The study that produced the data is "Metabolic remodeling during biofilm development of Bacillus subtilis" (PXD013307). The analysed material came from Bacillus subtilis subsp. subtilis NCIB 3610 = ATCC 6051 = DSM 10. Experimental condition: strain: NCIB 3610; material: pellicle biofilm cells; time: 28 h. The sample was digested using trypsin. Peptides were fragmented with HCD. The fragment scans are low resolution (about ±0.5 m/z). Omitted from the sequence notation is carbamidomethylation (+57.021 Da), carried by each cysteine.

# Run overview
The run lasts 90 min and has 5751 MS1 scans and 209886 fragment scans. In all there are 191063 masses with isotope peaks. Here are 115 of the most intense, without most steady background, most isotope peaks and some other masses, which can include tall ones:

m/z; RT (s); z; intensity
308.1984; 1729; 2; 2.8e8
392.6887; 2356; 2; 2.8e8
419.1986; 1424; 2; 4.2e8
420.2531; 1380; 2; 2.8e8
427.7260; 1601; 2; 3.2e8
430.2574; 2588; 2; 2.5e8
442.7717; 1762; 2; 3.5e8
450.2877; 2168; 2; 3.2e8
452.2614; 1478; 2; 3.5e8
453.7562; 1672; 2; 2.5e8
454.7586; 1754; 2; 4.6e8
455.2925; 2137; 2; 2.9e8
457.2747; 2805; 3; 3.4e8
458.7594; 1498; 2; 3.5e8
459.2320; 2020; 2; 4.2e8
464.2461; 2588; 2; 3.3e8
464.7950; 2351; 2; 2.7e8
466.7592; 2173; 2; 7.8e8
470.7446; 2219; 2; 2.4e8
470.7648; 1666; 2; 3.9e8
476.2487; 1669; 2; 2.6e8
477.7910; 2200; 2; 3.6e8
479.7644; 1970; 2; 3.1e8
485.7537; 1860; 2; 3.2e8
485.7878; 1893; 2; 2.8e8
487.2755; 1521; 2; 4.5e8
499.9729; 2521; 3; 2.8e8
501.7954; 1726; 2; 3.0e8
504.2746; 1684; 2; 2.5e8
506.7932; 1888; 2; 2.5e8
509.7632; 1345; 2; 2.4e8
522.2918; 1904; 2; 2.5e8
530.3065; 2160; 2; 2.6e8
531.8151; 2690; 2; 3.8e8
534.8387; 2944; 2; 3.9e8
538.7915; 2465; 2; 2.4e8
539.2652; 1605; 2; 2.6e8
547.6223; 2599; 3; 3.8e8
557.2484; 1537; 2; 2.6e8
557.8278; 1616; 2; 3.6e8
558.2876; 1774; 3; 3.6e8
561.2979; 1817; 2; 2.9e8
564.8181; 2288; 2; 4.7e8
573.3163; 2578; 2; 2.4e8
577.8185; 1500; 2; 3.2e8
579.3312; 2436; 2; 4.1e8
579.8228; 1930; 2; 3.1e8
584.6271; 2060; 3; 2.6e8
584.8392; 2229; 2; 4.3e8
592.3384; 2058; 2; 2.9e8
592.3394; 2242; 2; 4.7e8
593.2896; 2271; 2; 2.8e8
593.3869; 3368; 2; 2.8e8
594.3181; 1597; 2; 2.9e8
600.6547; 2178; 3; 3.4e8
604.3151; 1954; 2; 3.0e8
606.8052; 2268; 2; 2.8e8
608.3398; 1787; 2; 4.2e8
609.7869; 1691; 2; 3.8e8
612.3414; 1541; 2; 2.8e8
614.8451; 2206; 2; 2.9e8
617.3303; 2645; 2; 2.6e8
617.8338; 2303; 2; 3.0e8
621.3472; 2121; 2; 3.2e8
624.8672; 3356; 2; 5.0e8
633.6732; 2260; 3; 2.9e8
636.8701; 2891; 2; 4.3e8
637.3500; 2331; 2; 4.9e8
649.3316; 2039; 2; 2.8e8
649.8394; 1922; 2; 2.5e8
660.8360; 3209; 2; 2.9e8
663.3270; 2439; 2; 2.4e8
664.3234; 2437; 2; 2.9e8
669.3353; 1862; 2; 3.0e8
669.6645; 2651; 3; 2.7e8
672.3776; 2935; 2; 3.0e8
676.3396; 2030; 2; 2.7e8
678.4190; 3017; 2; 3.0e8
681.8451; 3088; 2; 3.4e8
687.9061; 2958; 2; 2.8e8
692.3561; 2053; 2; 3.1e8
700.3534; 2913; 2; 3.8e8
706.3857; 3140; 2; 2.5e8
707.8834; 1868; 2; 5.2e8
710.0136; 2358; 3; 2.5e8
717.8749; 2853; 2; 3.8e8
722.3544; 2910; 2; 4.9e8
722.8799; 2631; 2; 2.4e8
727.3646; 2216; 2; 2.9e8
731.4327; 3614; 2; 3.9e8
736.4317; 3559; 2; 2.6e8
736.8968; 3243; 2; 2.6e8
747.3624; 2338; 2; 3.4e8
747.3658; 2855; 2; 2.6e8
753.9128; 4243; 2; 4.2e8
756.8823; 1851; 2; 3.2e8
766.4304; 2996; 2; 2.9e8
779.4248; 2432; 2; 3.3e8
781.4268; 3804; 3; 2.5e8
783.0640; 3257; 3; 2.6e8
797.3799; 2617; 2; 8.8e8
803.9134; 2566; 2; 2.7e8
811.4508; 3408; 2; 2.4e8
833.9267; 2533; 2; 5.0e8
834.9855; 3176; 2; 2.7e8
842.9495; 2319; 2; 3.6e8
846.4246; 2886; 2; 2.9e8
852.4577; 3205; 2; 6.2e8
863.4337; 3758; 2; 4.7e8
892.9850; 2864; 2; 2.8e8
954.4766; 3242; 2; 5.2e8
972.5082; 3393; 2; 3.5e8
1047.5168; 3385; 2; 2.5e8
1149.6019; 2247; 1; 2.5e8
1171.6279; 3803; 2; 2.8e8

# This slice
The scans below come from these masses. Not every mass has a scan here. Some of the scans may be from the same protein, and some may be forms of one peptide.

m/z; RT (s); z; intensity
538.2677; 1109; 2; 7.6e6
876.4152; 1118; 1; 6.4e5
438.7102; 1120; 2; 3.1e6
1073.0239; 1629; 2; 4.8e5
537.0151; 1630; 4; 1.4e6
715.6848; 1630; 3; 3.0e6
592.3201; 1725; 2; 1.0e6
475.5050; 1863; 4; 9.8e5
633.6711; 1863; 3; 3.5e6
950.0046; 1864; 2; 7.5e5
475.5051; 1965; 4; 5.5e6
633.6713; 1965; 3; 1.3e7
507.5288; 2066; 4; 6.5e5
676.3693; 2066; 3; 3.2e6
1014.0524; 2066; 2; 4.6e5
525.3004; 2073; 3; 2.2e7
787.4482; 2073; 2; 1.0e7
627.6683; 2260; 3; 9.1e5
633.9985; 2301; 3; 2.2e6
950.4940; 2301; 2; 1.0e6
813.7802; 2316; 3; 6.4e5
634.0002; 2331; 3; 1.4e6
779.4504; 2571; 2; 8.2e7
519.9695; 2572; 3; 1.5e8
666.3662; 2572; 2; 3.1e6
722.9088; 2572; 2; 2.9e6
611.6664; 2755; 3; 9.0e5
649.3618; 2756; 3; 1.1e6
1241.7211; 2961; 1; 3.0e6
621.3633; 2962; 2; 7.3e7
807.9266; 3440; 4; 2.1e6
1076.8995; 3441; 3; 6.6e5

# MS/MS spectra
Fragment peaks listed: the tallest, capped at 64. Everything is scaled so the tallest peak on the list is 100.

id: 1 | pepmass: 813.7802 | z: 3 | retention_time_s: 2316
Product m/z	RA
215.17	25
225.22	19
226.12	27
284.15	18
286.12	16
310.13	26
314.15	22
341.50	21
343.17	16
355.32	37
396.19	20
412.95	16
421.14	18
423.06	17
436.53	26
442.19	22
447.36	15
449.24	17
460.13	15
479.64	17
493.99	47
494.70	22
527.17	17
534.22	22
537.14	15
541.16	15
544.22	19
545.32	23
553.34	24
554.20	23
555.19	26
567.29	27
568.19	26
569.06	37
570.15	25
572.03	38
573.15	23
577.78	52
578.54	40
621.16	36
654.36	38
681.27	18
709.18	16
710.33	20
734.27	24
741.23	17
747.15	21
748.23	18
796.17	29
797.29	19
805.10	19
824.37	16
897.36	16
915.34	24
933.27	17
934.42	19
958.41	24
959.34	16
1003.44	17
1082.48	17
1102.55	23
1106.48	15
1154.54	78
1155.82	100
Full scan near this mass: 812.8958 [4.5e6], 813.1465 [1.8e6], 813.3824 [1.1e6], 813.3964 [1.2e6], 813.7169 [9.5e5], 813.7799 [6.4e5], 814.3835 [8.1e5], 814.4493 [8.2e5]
Fragment ions:
b(2) 215.17
b(3) 343.17
y(8)++ 479.64
y(4) 534.22
y(10)++ or b(11)-H2O++ 577.78
y(5) 621.16
b(5) 654.36
y(6) 734.27
y(8) 958.41
y(8) iso1 959.34
y(10) 1154.54
Ranked matches:
- TLQK[Butyryl]ISTAGTTIPVSHISSNWK (very likely)
Protein: Iron-uptake system-binding protein (feuA, P40409)

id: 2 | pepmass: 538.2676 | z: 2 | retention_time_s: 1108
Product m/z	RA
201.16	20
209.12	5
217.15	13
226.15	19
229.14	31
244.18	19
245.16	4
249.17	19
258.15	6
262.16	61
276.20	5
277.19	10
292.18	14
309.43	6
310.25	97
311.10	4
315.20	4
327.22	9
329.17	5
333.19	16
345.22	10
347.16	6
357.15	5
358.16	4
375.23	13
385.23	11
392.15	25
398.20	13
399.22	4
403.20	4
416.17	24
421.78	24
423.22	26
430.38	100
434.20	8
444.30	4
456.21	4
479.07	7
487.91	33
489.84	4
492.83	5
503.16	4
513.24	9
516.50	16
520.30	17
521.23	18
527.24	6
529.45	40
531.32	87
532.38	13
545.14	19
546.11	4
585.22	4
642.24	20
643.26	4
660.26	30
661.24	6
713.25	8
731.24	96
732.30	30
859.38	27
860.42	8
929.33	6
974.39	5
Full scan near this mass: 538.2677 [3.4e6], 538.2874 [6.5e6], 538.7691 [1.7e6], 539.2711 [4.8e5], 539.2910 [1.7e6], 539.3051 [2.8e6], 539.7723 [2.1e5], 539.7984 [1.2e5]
Fragment ions:
b(2) 217.15
y(2)-H2O 258.15
y(2) 276.20
y(3)-H2O 315.20
b(3)-H2O 327.22
y(3) 333.19
b(3) 345.22
b(4)-H2O 398.20
b(4) 416.17
y(8)++ 430.38
y(4) 434.20
y(9)++ 487.91
y(5)-H2O 513.24
b(5)-H2O 527.24
prec-H2O++ 529.45
y(5) 531.32
y(5) iso1 532.38
b(5) 545.14
b(5) iso1 546.11
b(6) 642.24
y(6) 660.26
y(6) iso1 661.24
y(7)-H2O 713.25
y(7) 731.24
y(7) iso1 732.30
y(8) 859.38
y(8) iso1 860.42
b(9) 929.33
y(9) 974.39
Ranked matches:
- TDKAEPTGEK (near certain)
Protein: Iron-uptake system-binding protein (feuA, P40409)

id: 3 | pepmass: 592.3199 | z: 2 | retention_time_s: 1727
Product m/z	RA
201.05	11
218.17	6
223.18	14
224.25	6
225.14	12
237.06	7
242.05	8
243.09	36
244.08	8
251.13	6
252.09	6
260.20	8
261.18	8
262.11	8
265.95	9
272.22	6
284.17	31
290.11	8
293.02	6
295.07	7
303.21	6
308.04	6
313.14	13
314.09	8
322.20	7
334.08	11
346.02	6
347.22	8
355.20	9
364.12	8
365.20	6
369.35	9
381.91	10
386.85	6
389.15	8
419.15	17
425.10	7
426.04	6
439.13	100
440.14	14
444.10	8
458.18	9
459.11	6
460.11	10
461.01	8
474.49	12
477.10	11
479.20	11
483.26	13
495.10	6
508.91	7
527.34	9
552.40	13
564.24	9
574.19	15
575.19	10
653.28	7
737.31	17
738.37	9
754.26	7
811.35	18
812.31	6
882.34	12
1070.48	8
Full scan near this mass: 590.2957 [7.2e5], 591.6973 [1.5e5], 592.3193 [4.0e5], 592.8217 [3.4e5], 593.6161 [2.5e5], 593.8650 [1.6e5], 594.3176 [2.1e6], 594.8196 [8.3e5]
Fragment ions:
b(2) 201.05
y(2) 243.09
b(3)-H2O 284.17
b(4)-H2O 355.20
y(4) 439.13
y(4) iso1 440.14
y(6) 653.28
y(7) 754.26
y(8) 811.35
y(8) iso1 812.31
y(9) 882.34
y(11) 1070.48
Ranked matches:
- ISTAGTTIPVSH (near certain)
Protein: Iron-uptake system-binding protein (feuA, P40409)

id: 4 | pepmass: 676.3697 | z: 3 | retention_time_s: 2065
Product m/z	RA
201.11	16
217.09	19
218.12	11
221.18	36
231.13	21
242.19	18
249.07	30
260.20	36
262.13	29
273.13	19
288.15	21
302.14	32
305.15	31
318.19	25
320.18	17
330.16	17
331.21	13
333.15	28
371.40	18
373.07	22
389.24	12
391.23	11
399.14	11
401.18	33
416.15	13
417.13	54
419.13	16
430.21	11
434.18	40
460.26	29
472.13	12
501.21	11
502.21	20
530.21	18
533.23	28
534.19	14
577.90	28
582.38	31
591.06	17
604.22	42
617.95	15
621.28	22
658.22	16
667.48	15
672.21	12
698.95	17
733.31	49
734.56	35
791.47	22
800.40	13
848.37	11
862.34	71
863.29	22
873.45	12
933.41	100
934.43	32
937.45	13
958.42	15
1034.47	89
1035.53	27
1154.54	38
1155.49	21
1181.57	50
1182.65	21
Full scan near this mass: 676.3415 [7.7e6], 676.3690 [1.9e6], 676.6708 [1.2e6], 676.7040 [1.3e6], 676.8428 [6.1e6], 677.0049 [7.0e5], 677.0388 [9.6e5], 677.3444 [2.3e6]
Compared with scan 1, this peptide measures about 412.23 Da lighter. The peaks in common include scan 1's y(5), y(6), y(8) and y(10). Moved by the same mass: that scan's b(5) to 242.19 (b(2) here).
Fragment ions:
b(2) 242.19
b(7)++ 330.16
y(2) 333.15
b(4) 430.21
b(5) 501.21
y(10)++ 577.90
y(5) 621.28
y(6) 734.56
b(17)++ 848.37
b(9) 873.45
y(8) 958.42
y(10) 1154.54
y(10) iso1 1155.49
Ranked matches:
- KISTAGTTIPVSHISSNWK (near certain)
Protein: Iron-uptake system-binding protein (feuA, P40409)

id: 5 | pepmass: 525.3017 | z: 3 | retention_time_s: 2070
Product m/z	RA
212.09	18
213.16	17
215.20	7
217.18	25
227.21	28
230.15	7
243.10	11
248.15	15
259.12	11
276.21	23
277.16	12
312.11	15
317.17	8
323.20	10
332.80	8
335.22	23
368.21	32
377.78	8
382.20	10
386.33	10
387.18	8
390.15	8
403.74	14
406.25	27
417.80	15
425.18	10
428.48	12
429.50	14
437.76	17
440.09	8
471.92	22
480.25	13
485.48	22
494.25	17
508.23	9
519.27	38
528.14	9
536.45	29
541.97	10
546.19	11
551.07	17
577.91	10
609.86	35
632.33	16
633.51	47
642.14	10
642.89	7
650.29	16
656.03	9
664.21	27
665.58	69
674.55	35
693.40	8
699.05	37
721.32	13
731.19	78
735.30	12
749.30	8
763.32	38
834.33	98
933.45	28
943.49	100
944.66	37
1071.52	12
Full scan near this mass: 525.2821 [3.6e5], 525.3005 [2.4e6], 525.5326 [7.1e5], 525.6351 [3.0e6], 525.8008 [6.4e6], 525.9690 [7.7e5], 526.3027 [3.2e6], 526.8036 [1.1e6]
Fragment ions:
b(2) 227.21
y(2)-H2O 230.15
y(2) 248.15
y(3)-H2O or y(6)++ 317.17
y(3) 335.22
y(4) 406.25
b(8)++ 471.92
y(5) 519.27
y(10)++ 536.45
y(11)++ 609.86
y(6) 632.33
y(12)++ 674.55
y(13)++ 731.19
y(9) 943.49
y(9) iso1 944.66
y(10) 1071.52
Ranked matches:
- ILEM[Oxidation]KPDVILASTK (near certain)
Protein: Iron-uptake system-binding protein (feuA, P40409)

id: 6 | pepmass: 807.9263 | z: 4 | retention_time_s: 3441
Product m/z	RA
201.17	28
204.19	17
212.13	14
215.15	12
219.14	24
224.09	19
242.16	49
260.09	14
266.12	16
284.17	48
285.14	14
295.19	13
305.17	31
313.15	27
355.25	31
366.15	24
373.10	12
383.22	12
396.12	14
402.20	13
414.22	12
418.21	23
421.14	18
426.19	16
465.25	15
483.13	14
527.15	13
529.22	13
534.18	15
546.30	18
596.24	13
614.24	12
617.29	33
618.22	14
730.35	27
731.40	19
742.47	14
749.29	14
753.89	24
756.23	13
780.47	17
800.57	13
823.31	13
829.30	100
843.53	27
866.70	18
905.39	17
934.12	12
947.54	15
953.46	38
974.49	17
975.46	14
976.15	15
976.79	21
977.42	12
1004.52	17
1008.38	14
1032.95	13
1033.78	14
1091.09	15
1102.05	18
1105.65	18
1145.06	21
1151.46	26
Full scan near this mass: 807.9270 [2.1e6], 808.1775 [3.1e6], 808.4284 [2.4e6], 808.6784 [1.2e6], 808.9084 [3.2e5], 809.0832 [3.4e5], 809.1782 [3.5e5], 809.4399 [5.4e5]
Fragment ions:
b(2) 201.17
y(2) 204.19
b(3)-H2O 284.17
y(3) 305.17
b(4)-H2O 355.25
b(4) 373.10
a(5) 402.20
y(4) 418.21
y(5) 546.30
y(6) 617.29
y(6) iso1 618.22
y(7) 730.35
y(8) 843.53
y(9) 974.49
y(17)++ 976.15
y(10) 1105.65
y(20)++ 1145.06
Ranked matches:
- ISTAGTTIPVSHISSNWKENMMLLAQLTGK (near certain)
Protein: Iron-uptake system-binding protein (feuA, P40409)

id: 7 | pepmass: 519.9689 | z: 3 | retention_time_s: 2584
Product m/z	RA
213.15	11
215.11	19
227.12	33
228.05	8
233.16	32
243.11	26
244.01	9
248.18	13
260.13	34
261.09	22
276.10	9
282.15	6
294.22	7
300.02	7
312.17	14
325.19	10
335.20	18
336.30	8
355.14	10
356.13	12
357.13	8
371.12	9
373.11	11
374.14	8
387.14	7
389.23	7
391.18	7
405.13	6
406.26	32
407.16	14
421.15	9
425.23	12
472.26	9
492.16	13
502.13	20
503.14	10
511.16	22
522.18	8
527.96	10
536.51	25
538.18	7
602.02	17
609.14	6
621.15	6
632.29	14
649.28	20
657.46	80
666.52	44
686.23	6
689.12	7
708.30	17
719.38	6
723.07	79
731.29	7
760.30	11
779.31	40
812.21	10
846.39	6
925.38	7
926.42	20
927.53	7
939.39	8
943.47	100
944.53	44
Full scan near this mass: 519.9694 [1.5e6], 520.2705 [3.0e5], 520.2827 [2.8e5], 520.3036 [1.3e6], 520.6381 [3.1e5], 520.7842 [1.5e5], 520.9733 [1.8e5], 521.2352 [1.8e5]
Against scan 5, the neutral mass is about 16.00 Da lighter. Shared peaks include that scan's b(2), y(2), y(3), y(4), y(6), y(9) and y(10)++. Shifted by that mass, divided by the ion's charge: scan 5's y(11)++ to 602.02, y(12)++ to 666.52, y(13)++ to 723.07.
Fragment ions:
b(2) 227.12
y(2) 248.18
y(5)++ 260.13
y(3) 335.20
b(3) 356.13
y(4)-NH3 389.23
b(7)-H2O++ 405.13
y(4) 406.26
y(9)++ 472.26
y(10)++ 536.51
y(11)++ 602.02
y(6) 632.29
y(12)++ 666.52
y(13)++ 723.07
y(7) 731.29
y(8) 846.39
b(8) 926.42
b(8) iso1 927.53
y(9) 943.47
y(9) iso1 944.53
Ranked matches:
- ILEMKPDVILASTK (near certain)
Protein: Iron-uptake system-binding protein (feuA, P40409)

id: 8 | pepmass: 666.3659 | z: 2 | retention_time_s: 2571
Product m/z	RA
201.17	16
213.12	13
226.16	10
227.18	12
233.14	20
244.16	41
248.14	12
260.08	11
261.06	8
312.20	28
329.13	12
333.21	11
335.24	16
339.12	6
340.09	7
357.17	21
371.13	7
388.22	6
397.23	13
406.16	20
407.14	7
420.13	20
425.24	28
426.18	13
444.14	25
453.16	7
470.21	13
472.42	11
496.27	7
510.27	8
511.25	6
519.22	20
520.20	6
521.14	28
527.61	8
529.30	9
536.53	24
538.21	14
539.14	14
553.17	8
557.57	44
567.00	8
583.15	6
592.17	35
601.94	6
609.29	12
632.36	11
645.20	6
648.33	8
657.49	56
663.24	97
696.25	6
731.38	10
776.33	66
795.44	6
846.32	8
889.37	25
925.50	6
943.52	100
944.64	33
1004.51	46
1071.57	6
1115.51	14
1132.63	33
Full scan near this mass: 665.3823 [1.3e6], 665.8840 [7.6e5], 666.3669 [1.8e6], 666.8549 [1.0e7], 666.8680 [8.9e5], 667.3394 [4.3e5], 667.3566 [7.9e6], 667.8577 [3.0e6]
Relative to scan 7, the neutral mass is about 226.17 Da lighter. The two peak together, so the shorter may have broken off the longer in the ion source. Shared peaks include scan 7's y(4), y(6), y(7), y(8), y(9), y(9)++, y(10)++ and y(11)++.
Fragment ions:
a(2) 233.14
y(2) 248.14
y(3) 335.24
b(3)-H2O 371.13
y(4)-H2O 388.22
y(4) 406.16
y(4) iso1 407.14
y(9)++ 472.42
y(5) 519.22
y(5) iso1 520.20
y(10)++ 536.53
b(5)-H2O 583.15
y(11)++ 601.94
y(6) 632.36
prec-H2O++ 657.49
y(7) 731.38
b(7)-H2O 795.44
y(8) 846.32
y(9)-H2O 925.50
y(9) 943.52
y(9) iso1 944.64
y(10) 1071.57
Ranked matches:
- EMKPDVILASTK (near certain)
Protein: Iron-uptake system-binding protein (feuA, P40409)

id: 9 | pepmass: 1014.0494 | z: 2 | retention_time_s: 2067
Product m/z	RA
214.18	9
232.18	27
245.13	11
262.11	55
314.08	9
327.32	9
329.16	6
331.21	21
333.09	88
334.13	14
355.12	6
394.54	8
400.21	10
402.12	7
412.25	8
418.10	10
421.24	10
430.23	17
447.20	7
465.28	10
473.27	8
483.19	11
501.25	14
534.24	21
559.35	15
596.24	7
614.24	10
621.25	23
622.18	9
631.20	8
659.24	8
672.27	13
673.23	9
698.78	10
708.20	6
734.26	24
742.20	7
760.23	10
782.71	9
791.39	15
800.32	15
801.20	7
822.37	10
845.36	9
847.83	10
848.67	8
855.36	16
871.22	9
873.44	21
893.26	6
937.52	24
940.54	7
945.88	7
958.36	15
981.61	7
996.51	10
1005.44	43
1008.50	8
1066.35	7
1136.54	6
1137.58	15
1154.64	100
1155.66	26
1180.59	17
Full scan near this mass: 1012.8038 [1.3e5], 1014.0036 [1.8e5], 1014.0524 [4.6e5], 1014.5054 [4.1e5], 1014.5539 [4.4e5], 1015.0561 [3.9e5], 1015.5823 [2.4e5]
Same neutral mass as scan 4, in a different charge state and at about the same time. The peaks in common include that scan's b(4), b(5), b(9), y(2), y(5), y(6), y(8) and y(10).
Fragment ions:
a(2) 214.18
b(3) 329.16
y(2) 333.09
a(4) 402.12
b(4)-H2O 412.25
b(4) 430.23
y(3) 447.20
a(5) 473.27
b(5)-H2O 483.19
b(5) 501.25
y(4) 534.24
y(5) 621.25
y(5) iso1 622.18
a(7) 631.20
b(7) 659.24
y(6) 734.26
b(8) 760.23
b(9)-H2O 855.36
b(9) 873.44
y(8)-H2O 940.54
y(8) 958.36
prec-H2O++ 1005.44
y(10)-H2O 1136.54
y(10) 1154.64
y(10) iso1 1155.66
Ranked matches:
- KISTAGTTIPVSHISSNWK (near certain)
Protein: Iron-uptake system-binding protein (feuA, P40409)

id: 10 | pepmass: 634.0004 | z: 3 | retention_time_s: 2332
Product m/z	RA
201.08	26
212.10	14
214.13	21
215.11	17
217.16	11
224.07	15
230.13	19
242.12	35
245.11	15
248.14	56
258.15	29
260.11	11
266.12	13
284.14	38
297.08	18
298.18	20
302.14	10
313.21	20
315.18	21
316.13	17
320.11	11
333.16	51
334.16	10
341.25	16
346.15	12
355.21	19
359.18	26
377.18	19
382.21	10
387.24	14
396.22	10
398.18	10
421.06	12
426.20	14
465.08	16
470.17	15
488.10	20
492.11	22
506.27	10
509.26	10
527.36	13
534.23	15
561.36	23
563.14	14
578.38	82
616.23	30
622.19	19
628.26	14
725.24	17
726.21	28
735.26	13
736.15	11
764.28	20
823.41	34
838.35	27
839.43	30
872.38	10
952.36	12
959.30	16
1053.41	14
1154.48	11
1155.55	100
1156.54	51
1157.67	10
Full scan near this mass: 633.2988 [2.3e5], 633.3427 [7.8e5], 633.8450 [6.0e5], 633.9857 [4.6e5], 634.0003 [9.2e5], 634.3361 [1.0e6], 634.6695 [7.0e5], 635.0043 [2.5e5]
Compared with scan 3, the neutral mass is about 716.35 Da heavier. Recurring here: scan 3's b(2). Shifted by that mass: that scan's y(2) to 959.30 (y(8) here), y(4) to 1155.55 (y(10) here).
Fragment ions:
b(2) 201.08
b(3)-H2O 284.14
b(3) 302.14
y(2)-H2O 315.18
y(2) 333.16
b(4)-H2O 355.21
y(10)++ 578.38
y(5) 622.19
prec-H2O+++ 628.26
y(6) 735.26
y(14)++ 764.28
y(7) 872.38
y(8) 959.30
y(10) 1155.55
y(10) iso1 1156.54
Ranked matches:
- ISTAGTTIPVSHISSN[Deamidated]WK (very likely)
Protein: Iron-uptake system-binding protein (feuA, P40409)

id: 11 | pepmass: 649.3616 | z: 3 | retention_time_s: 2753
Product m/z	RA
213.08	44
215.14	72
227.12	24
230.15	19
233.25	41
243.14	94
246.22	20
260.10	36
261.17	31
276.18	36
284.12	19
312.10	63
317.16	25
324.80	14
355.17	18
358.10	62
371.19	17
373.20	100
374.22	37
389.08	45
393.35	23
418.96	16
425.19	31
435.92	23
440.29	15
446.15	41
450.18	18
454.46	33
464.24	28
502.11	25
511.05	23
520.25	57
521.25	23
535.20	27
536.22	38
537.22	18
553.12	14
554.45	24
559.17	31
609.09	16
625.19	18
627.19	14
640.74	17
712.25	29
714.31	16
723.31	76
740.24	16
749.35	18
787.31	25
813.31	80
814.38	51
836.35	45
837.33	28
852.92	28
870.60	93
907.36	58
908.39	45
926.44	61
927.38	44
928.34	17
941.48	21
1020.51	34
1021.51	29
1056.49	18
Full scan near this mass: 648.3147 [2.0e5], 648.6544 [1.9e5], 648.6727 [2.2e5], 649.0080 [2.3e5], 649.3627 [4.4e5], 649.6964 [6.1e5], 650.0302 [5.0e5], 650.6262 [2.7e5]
Fragment ions:
a(2) 215.14
b(2) 243.14
y(2) 276.18
y(5)++ 324.80
y(3)-H2O 355.17
y(3) 373.20
y(7)++ 418.96
y(12)+++ 450.18
y(8)++ 454.46
b(8)++ 464.24
y(9)++ 511.05
y(4) 520.25
y(4) iso1 521.25
b(6) 714.31
y(13)++ 723.31
y(6) 749.35
b(14)++ or y(14)++ 787.31
b(7) 813.31
b(7) iso1 814.38
y(7) 836.35
y(7) iso1 837.33
y(15)++ 852.92
y(8) 907.36
b(8) 926.44
b(8) iso1 927.38
y(9) 1020.51
Ranked matches:
- LEMKPDVILASTKFPEK (near certain)
Protein: Iron-uptake system-binding protein (feuA, P40409)

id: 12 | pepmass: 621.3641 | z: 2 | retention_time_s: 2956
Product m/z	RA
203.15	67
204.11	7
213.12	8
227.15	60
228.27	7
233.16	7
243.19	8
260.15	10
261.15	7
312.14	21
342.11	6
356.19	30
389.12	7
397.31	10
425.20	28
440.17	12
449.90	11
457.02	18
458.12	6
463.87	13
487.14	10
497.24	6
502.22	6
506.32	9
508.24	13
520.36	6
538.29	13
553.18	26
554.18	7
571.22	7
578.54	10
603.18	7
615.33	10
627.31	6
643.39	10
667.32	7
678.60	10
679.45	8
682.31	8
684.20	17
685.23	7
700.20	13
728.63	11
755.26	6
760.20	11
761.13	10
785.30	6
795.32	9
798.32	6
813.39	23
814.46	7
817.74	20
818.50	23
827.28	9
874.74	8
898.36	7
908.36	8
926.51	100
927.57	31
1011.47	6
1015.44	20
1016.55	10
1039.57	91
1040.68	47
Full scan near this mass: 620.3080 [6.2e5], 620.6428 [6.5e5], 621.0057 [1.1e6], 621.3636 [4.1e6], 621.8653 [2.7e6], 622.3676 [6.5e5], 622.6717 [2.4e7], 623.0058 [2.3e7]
Relative to scan 7, the neutral mass is about 316.17 Da lighter. Recurring here: that scan's b(2), b(3) and b(8). Moved by the same mass, divided by the ion's charge: that scan's y(9) to 627.31 (y(6) here), y(12)++ to 508.24 (y(9)++ here).
Fragment ions:
y(2) 203.15
b(2) 227.15
b(3) 356.19
y(4)-H2O 397.31
b(8)++ 463.87
b(4) 487.14
y(9)++ 508.24
b(5) 615.33
y(6) 627.31
b(7) 827.28
b(8) 926.51
b(8) iso1 927.57
y(9) 1015.44
y(9) iso1 1016.55
b(9) 1039.57
b(9) iso1 1040.68
Ranked matches:
- ILEMKPDVILA (near certain)
Protein: Iron-uptake system-binding protein (feuA, P40409)

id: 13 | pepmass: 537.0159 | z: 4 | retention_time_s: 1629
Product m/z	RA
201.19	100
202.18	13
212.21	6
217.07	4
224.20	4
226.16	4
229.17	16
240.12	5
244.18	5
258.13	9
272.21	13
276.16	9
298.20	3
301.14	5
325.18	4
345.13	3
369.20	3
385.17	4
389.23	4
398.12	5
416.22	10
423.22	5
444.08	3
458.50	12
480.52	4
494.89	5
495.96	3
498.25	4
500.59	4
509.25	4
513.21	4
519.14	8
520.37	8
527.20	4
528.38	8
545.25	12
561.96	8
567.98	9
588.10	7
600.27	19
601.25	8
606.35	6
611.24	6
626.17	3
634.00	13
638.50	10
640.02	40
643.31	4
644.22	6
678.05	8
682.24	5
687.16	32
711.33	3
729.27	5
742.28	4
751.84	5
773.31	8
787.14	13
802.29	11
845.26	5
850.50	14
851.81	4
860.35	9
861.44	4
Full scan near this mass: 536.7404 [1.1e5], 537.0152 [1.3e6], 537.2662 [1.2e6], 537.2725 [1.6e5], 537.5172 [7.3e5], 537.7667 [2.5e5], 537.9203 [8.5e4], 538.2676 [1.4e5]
Fragment ions:
a(2) 201.19
b(2) 229.17
y(2)-H2O 258.13
y(2) 276.16
y(3) 389.23
y(12)+++ 458.50
a(5) 545.25
y(5) 600.27
y(5) iso1 601.25
y(11)++ 638.50
y(17)+++ 640.02
b(12)++ 643.31
b(6) 644.22
y(12)++ 687.16
y(6)-H2O 711.33
y(6) 729.27
y(14)++ 787.14
y(7) 860.35
y(7) iso1 861.44
Ranked matches:
- DITDKAEPTGEKMEPNIEK (near certain)
Protein: Iron-uptake system-binding protein (feuA, P40409)

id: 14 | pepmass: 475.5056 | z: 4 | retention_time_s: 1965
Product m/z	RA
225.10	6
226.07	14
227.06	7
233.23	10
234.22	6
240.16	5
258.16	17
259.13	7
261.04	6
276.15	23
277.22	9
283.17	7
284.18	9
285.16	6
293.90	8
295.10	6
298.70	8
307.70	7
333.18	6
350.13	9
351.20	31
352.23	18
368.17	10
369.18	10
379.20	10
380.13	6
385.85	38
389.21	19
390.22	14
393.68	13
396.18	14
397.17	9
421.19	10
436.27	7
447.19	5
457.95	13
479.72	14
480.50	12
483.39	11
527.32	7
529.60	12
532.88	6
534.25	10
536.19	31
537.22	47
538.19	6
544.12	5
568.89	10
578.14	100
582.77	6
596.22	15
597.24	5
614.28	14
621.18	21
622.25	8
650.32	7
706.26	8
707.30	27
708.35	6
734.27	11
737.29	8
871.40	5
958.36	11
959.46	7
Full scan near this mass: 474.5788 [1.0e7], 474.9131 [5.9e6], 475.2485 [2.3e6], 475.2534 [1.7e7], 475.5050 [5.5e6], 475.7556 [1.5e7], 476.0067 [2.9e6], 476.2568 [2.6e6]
Against scan 9, this peptide measures about 128.09 Da lighter. Shared peaks include scan 9's y(2), y(3), y(4), y(5), y(6) and y(8).
Fragment ions:
y(2) 333.18
y(10)+++ 385.85
y(7)++ 436.27
y(3) 447.19
y(8)++ 479.72
y(9)++ 529.60
y(4) 534.25
y(10)-H2O++ 568.89
y(10)++ 578.14
y(17)+++ 596.22
b(7)-H2O 614.28
y(5) 621.18
y(5) iso1 622.25
y(6) 734.27
y(7) 871.40
y(8) 958.36
y(8) iso1 959.46
Ranked matches:
- ISTAGTTIPVSHISSNWK (near certain)
Protein: Iron-uptake system-binding protein (feuA, P40409)

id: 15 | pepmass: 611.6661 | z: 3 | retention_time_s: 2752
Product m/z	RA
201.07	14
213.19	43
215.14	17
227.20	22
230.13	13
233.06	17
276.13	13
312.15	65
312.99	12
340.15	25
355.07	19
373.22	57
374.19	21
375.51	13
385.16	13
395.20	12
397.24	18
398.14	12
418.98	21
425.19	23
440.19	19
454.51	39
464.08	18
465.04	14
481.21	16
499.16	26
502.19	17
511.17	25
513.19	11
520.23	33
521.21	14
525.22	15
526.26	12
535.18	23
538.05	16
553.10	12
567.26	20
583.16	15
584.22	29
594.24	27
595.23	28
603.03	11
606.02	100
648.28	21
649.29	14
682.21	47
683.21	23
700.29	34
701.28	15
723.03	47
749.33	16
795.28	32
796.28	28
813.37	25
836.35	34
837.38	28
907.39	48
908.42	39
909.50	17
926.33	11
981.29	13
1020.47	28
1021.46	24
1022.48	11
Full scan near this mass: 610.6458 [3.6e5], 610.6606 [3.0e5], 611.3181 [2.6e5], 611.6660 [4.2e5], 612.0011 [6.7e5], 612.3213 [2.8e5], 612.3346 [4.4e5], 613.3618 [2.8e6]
Relative to scan 11, the neutral mass is about 113.09 Da lighter. The two peak together, so the shorter may have broken off the longer in the ion source. Recurring here: that scan's y(3), y(4), y(6), y(7), y(8), y(8)++, y(9) and y(13)++. Moved by the same mass: that scan's b(7) to 700.29 (b(6) here), b(8) to 813.37 (b(7) here).
Fragment ions:
a(2) 233.06
y(2) 276.13
y(3) 373.22
y(8)++ 454.51
b(8)++ 464.08
b(9)++ 499.16
y(4) 520.23
y(4) iso1 521.21
y(14)+++ 525.22
y(10)++ 567.26
b(5)-H2O 583.16
b(5)-NH3 or b(11)-H2O++ 584.22
prec-H2O+++ 606.02
y(5) 648.28
b(6)-H2O 682.21
b(6)-H2O iso1 683.21
b(6) 700.29
b(6) iso1 701.28
y(13)++ 723.03
y(6) 749.33
b(7)-H2O 795.28
b(7) 813.37
y(7) 836.35
y(8) 907.39
b(8) 926.33
y(9) 1020.47
Ranked matches:
- EMKPDVILASTKFPEK (near certain)
Protein: Iron-uptake system-binding protein (feuA, P40409)

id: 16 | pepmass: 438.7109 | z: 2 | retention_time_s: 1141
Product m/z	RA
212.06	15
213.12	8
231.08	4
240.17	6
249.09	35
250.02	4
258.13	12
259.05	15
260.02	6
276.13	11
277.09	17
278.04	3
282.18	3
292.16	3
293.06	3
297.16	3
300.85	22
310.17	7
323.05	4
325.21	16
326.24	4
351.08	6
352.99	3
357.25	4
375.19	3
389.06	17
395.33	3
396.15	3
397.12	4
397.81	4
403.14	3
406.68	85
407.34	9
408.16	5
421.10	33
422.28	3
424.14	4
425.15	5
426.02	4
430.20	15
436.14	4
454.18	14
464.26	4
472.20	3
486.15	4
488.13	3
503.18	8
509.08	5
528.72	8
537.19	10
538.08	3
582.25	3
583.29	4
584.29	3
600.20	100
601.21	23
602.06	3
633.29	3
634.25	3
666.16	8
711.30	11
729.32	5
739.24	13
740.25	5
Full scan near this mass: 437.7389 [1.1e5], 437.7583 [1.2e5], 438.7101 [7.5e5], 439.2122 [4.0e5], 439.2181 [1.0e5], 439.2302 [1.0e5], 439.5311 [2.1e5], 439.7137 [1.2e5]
Compared with scan 13, the neutral mass is about 1268.63 Da lighter. Shared peaks include scan 13's y(2), y(3), y(5) and y(6).
Fragment ions:
a(2) 249.09
y(2)-H2O 258.13
b(2)-H2O or y(2)-NH3 259.05
y(2) 276.13
b(2) 277.09
y(5)++ 300.85
y(3) 389.06
y(4)-NH3 486.15
b(4) 488.13
y(4) 503.18
y(5)-H2O 582.25
y(5) 600.20
y(6)-H2O 711.30
y(6) 729.32
Ranked matches:
- M[Oxidation]EPNIEK (near certain)
Protein: Iron-uptake system-binding protein (feuA, P40409)

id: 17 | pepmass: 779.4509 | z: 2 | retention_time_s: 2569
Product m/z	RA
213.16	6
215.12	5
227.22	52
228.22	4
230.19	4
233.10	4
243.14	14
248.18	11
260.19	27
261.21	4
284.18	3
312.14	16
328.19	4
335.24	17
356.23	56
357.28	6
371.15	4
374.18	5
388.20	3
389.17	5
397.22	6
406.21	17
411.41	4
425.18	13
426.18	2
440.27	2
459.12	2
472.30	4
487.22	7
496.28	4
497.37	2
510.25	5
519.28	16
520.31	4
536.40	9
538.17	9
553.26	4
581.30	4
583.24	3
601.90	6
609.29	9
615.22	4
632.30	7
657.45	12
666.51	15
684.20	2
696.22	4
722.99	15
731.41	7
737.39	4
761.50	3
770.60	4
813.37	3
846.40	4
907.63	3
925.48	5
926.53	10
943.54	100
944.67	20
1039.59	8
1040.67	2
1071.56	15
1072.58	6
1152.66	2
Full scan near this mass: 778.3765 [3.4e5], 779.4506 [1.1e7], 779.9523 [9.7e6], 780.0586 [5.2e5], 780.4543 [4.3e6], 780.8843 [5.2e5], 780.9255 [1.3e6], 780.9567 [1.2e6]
Same neutral mass as scan 7, at another charge and at about the same time. Shared peaks include that scan's y(7), y(8), y(9), y(9)++, y(10)++, y(11)++, y(12)++ and y(13)++.
Fragment ions:
b(2) 227.22
y(2)-H2O 230.19
y(2) 248.18
a(3) 328.19
y(3) 335.24
b(3) 356.23
b(3) iso1 357.28
y(4)-H2O 388.20
y(4)-NH3 389.17
y(4) 406.21
y(9)++ 472.30
b(4) 487.22
y(5) 519.28
y(5) iso1 520.31
y(10)++ 536.40
y(11)++ 601.90
y(6) 632.30
y(12)-H2O++ 657.45
y(12)++ 666.51
y(13)++ 722.99
y(7) 731.41
y(8) 846.40
y(9)-H2O 925.48
b(8) 926.53
y(9) 943.54
y(9) iso1 944.67
b(9) 1039.59
b(9) iso1 1040.67
y(10) 1071.56
y(10) iso1 1072.58
b(10) 1152.66
Ranked matches:
- ILEMKPDVILASTK (near certain)
Protein: Iron-uptake system-binding protein (feuA, P40409)

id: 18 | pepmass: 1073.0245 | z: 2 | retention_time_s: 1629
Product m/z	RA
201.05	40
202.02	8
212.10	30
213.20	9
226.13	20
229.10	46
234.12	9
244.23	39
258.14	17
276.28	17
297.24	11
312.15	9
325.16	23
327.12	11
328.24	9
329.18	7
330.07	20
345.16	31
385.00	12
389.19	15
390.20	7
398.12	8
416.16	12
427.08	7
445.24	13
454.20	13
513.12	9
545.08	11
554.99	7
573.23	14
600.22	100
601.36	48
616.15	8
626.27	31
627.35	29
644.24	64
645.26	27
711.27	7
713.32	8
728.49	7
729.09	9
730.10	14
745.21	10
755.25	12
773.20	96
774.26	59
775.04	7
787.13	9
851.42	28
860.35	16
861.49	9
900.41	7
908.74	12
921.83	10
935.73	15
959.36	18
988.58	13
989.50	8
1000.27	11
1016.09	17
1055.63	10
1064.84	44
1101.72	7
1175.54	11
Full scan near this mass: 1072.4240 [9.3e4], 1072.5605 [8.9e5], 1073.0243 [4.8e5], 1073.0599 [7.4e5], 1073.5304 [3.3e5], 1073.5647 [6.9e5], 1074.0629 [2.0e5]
Same neutral mass as scan 13, in a different charge state and at about the same time. Shared peaks include that scan's b(2), b(6), y(3), y(5) and y(7).
Fragment ions:
a(2) 201.05
b(2) 229.10
b(3)-H2O 312.15
b(3) 330.07
y(3) 389.19
b(4)-H2O 427.08
b(4) 445.24
b(5) 573.23
y(5) 600.22
y(5) iso1 601.36
a(6) 616.15
b(6)-H2O 626.27
b(6) 644.24
b(6) iso1 645.26
y(6)-H2O 711.27
a(7) 745.21
b(7)-H2O 755.25
b(7) 773.20
b(7) iso1 774.26
y(7) 860.35
y(7) iso1 861.49
y(8) 988.58
y(8) iso1 989.50
prec-NH3++ 1064.84
Ranked matches:
- DITDKAEPTGEKMEPNIEK (near certain)
Protein: Iron-uptake system-binding protein (feuA, P40409)

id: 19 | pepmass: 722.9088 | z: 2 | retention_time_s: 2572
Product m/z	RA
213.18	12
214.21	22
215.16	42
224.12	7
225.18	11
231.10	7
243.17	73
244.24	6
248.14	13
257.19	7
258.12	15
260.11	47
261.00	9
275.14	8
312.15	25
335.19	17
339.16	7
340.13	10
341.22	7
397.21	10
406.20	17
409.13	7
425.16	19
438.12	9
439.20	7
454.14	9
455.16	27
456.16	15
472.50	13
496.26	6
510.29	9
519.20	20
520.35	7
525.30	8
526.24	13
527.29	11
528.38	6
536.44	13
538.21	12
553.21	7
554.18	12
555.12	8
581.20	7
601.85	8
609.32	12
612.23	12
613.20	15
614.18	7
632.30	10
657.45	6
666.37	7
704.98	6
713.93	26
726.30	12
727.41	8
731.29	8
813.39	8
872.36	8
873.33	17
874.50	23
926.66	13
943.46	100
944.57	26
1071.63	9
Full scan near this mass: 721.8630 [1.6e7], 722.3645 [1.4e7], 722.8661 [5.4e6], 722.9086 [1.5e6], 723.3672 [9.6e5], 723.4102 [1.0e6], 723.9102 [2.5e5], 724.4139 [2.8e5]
Relative to scan 7, this peptide measures about 113.08 Da lighter. The two peak together, so the shorter may have broken off the longer in the ion source. Shared peaks include that scan's y(4), y(6), y(7), y(9), y(9)++, y(10)++, y(11)++ and y(12)++. Shifted by that mass: that scan's b(3) to 243.17 (b(2) here), b(8) to 813.39 (b(7) here).
Fragment ions:
a(2) 215.16
b(2)-H2O 225.18
y(2)-NH3 231.10
b(2) 243.17
y(2) 248.14
y(3) 335.19
y(4) 406.20
y(9)++ 472.50
y(5) 519.20
y(5) iso1 520.35
y(10)++ 536.44
b(5)-H2O 581.20
y(11)++ 601.85
y(6) 632.30
y(12)++ 666.37
prec-H2O++ 713.93
y(7) 731.29
b(7) 813.39
y(9) 943.46
y(9) iso1 944.57
y(10) 1071.63
Ranked matches:
- LEMKPDVILASTK (near certain)
Protein: Iron-uptake system-binding protein (feuA, P40409)

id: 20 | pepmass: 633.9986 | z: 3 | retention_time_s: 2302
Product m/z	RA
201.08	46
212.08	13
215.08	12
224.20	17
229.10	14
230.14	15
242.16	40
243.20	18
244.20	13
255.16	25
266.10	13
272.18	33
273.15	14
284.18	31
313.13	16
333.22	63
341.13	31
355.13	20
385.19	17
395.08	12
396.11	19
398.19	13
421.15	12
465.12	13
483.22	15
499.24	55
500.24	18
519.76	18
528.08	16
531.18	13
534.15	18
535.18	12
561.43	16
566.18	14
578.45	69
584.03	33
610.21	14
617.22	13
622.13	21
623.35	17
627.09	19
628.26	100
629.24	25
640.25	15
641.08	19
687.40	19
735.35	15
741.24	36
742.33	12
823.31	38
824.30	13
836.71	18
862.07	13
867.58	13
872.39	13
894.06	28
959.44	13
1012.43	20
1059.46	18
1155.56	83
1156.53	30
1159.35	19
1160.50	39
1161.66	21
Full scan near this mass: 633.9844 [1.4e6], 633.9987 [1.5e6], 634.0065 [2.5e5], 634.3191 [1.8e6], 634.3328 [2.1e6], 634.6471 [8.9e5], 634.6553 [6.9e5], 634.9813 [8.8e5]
Same precursor as scan 10 and at about the same time. Recurring here: that scan's b(2), y(2), y(5), y(6), y(7), y(8), y(10) and y(10)++.
Fragment ions:
b(2) 201.08
b(3)-H2O 284.18
y(2) 333.22
b(4)-H2O 355.13
b(6) 531.18
y(10)++ 578.45
y(5) 622.13
prec-H2O+++ 628.26
b(13)++ 640.25
y(6) 735.35
y(7) 872.39
y(17)++ 894.06
y(8) 959.44
y(10) 1155.56
y(10) iso1 1156.53
Ranked matches:
- ISTAGTTIPVSHISSN[Deamidated]WK (near certain)
Protein: Iron-uptake system-binding protein (feuA, P40409)

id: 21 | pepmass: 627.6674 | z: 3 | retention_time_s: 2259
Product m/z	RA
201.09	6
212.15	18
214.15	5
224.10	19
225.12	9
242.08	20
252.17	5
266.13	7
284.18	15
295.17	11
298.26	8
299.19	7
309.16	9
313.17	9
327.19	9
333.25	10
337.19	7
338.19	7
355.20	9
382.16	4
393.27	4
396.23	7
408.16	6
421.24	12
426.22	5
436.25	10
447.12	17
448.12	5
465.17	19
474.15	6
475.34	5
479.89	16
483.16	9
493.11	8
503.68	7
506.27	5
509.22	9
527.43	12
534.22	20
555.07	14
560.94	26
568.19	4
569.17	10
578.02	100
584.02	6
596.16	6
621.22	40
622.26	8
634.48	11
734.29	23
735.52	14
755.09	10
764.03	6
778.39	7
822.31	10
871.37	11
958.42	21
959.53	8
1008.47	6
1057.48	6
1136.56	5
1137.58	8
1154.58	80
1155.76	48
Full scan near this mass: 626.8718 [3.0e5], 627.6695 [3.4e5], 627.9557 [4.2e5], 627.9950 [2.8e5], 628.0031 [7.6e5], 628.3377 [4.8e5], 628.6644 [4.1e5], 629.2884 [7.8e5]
Compared with scan 14, the neutral mass is about 18.01 Da lighter. Shared peaks include scan 14's y(4), y(5), y(6), y(7), y(7)++, y(8), y(8)++ and y(10)++.
Fragment ions:
b(2) 201.09
y(3)++ 224.10
b(3)-H2O 266.13
b(3) 284.18
a(4) 327.19
y(2) 333.25
b(4)-H2O 337.19
b(4) 355.20
y(7)++ 436.25
y(3) 447.12
y(3) iso1 448.12
y(8)++ 479.89
y(4) 534.22
y(16)+++ 560.94
y(10)++ 578.02
b(7)-H2O 596.16
y(5) 621.22
y(5) iso1 622.26
y(11)++ 634.48
y(6) 734.29
y(14)-H2O++ 755.09
y(14)++ 764.03
y(7) 871.37
y(8) 958.42
y(8) iso1 959.53
y(9) 1057.48
y(10)-H2O 1136.56
y(10) 1154.58
y(10) iso1 1155.76
Ranked matches:
- IST[Dehydrated]AGTTIPVSHISSNWK (likely)
- IS[Dehydrated]TAGTTIPVSHISSNWK (long shot)
Too few site-determining ions to place the modification firmly.
Protein: Iron-uptake system-binding protein (feuA, P40409)

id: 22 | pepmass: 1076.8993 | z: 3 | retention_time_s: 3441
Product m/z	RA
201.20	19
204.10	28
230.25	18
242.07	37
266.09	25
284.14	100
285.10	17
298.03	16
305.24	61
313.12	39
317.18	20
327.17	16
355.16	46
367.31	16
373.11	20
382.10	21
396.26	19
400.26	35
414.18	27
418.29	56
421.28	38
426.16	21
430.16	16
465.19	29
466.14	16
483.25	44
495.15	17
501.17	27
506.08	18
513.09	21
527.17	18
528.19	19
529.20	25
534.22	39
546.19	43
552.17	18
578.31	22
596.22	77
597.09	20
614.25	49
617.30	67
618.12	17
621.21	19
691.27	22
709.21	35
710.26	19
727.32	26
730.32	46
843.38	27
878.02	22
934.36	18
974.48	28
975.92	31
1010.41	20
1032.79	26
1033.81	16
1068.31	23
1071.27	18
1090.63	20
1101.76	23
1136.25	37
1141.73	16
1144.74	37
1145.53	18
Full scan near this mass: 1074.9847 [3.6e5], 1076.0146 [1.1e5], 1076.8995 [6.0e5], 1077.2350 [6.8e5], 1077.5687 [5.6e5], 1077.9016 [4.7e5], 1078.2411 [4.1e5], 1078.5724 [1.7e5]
The same neutral mass as scan 6, at another charge and at about the same time. Recurring here: scan 6's y(4), y(5), y(6), y(7), y(8), y(9), y(17)++ and y(20)++.
Fragment ions:
b(2) 201.20
y(2) 204.10
b(3)-H2O 284.14
y(3) 305.24
b(4)-H2O 355.16
b(4) 373.11
y(4) 418.29
b(5) 430.16
y(5)-H2O 528.19
y(5)-NH3 529.20
y(5) 546.19
b(7)-H2O 614.25
y(6) 617.30
y(6) iso1 618.12
b(8)-H2O or b(15)++ 727.32
y(7) 730.32
y(8) 843.38
y(9) 974.48
y(17)++ 975.92
b(11)-H2O or y(28)+++ 1010.41
y(18)++ 1032.79
y(20)++ 1144.74
Ranked matches:
- ISTAGTTIPVSHISSNWKENMMLLAQLTGK (near certain)
Protein: Iron-uptake system-binding protein (feuA, P40409)

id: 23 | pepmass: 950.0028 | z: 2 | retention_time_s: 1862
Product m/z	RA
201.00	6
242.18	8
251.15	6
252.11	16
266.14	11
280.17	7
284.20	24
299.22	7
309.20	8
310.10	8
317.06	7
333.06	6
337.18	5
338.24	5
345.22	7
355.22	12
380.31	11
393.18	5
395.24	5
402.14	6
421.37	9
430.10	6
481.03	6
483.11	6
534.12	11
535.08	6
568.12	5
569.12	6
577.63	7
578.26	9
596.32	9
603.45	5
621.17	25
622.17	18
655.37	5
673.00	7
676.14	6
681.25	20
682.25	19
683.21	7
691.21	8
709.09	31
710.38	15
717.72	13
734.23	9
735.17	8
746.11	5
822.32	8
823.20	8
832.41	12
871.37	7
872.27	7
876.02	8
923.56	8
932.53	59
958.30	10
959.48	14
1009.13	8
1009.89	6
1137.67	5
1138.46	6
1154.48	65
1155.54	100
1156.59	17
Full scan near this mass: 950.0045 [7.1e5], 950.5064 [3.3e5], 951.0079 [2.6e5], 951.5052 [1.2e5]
Same neutral mass as scan 14, at another charge, but 2 min earlier. Recurring here: that scan's y(2), y(4), y(5), y(6), y(7) and y(8).
Fragment ions:
b(2) 201.00
y(2) 333.06
a(4) 345.22
a(5) 402.14
y(4) 534.12
y(10)++ 577.63
y(5) 621.17
y(6) 734.23
y(7) 871.37
y(8) 958.30
y(10) 1154.48
Ranked matches:
- ISTAGTTIPVSHISSNWK (near certain)
Protein: Iron-uptake system-binding protein (feuA, P40409)

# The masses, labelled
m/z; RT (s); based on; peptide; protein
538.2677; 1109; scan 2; TDKAEPTGEK; feuA
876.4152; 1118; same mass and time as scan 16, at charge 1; M[Oxidation]EPNIEK; feuA
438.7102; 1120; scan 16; M[Oxidation]EPNIEK; feuA
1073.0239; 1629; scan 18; DITDKAEPTGEKMEPNIEK; feuA
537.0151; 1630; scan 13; DITDKAEPTGEKMEPNIEK; feuA
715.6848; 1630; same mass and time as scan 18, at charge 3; DITDKAEPTGEKMEPNIEK; feuA
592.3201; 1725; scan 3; ISTAGTTIPVSH; feuA
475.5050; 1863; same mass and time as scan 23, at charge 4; ISTAGTTIPVSHISSNWK; feuA
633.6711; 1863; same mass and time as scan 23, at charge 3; ISTAGTTIPVSHISSNWK; feuA
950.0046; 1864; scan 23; ISTAGTTIPVSHISSNWK; feuA
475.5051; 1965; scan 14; ISTAGTTIPVSHISSNWK; feuA
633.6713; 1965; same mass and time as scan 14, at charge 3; ISTAGTTIPVSHISSNWK; feuA
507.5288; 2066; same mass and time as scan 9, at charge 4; KISTAGTTIPVSHISSNWK; feuA
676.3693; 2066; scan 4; KISTAGTTIPVSHISSNWK; feuA
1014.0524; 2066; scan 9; KISTAGTTIPVSHISSNWK; feuA
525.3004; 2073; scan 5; ILEM[Oxidation]KPDVILASTK; feuA
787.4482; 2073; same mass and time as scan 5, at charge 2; ILEM[Oxidation]KPDVILASTK; feuA
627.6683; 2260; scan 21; IST[Dehydrated]AGTTIPVSHISSNWK (site uncertain); feuA
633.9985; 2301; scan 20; ISTAGTTIPVSHISSN[Deamidated]WK; feuA
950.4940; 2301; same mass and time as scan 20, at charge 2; ISTAGTTIPVSHISSN[Deamidated]WK; feuA
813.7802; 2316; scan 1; TLQK[Butyryl]ISTAGTTIPVSHISSNWK; feuA
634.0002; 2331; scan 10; ISTAGTTIPVSHISSN[Deamidated]WK; feuA
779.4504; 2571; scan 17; ILEMKPDVILASTK; feuA
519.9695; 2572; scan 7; ILEMKPDVILASTK; feuA
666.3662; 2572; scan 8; EMKPDVILASTK; feuA
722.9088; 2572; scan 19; LEMKPDVILASTK; feuA
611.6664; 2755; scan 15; EMKPDVILASTKFPEK; feuA
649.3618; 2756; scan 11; LEMKPDVILASTKFPEK; feuA
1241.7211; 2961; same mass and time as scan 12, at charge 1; ILEMKPDVILA; feuA
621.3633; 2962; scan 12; ILEMKPDVILA; feuA
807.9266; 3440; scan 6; ISTAGTTIPVSHISSNWKENMMLLAQLTGK; feuA
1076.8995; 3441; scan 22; ISTAGTTIPVSHISSNWKENMMLLAQLTGK; feuA

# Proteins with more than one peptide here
- Scans 1, 2, 3, 4, 5, 6, 7, 8, 9, 10, 11, 12, 13, 14, 15, 16, 17, 18, 19, 20, 21, 22 and 23: 14 peptides of Iron-uptake system-binding protein (feuA, P40409). These scans cover residues 92-162 of its 317 residues.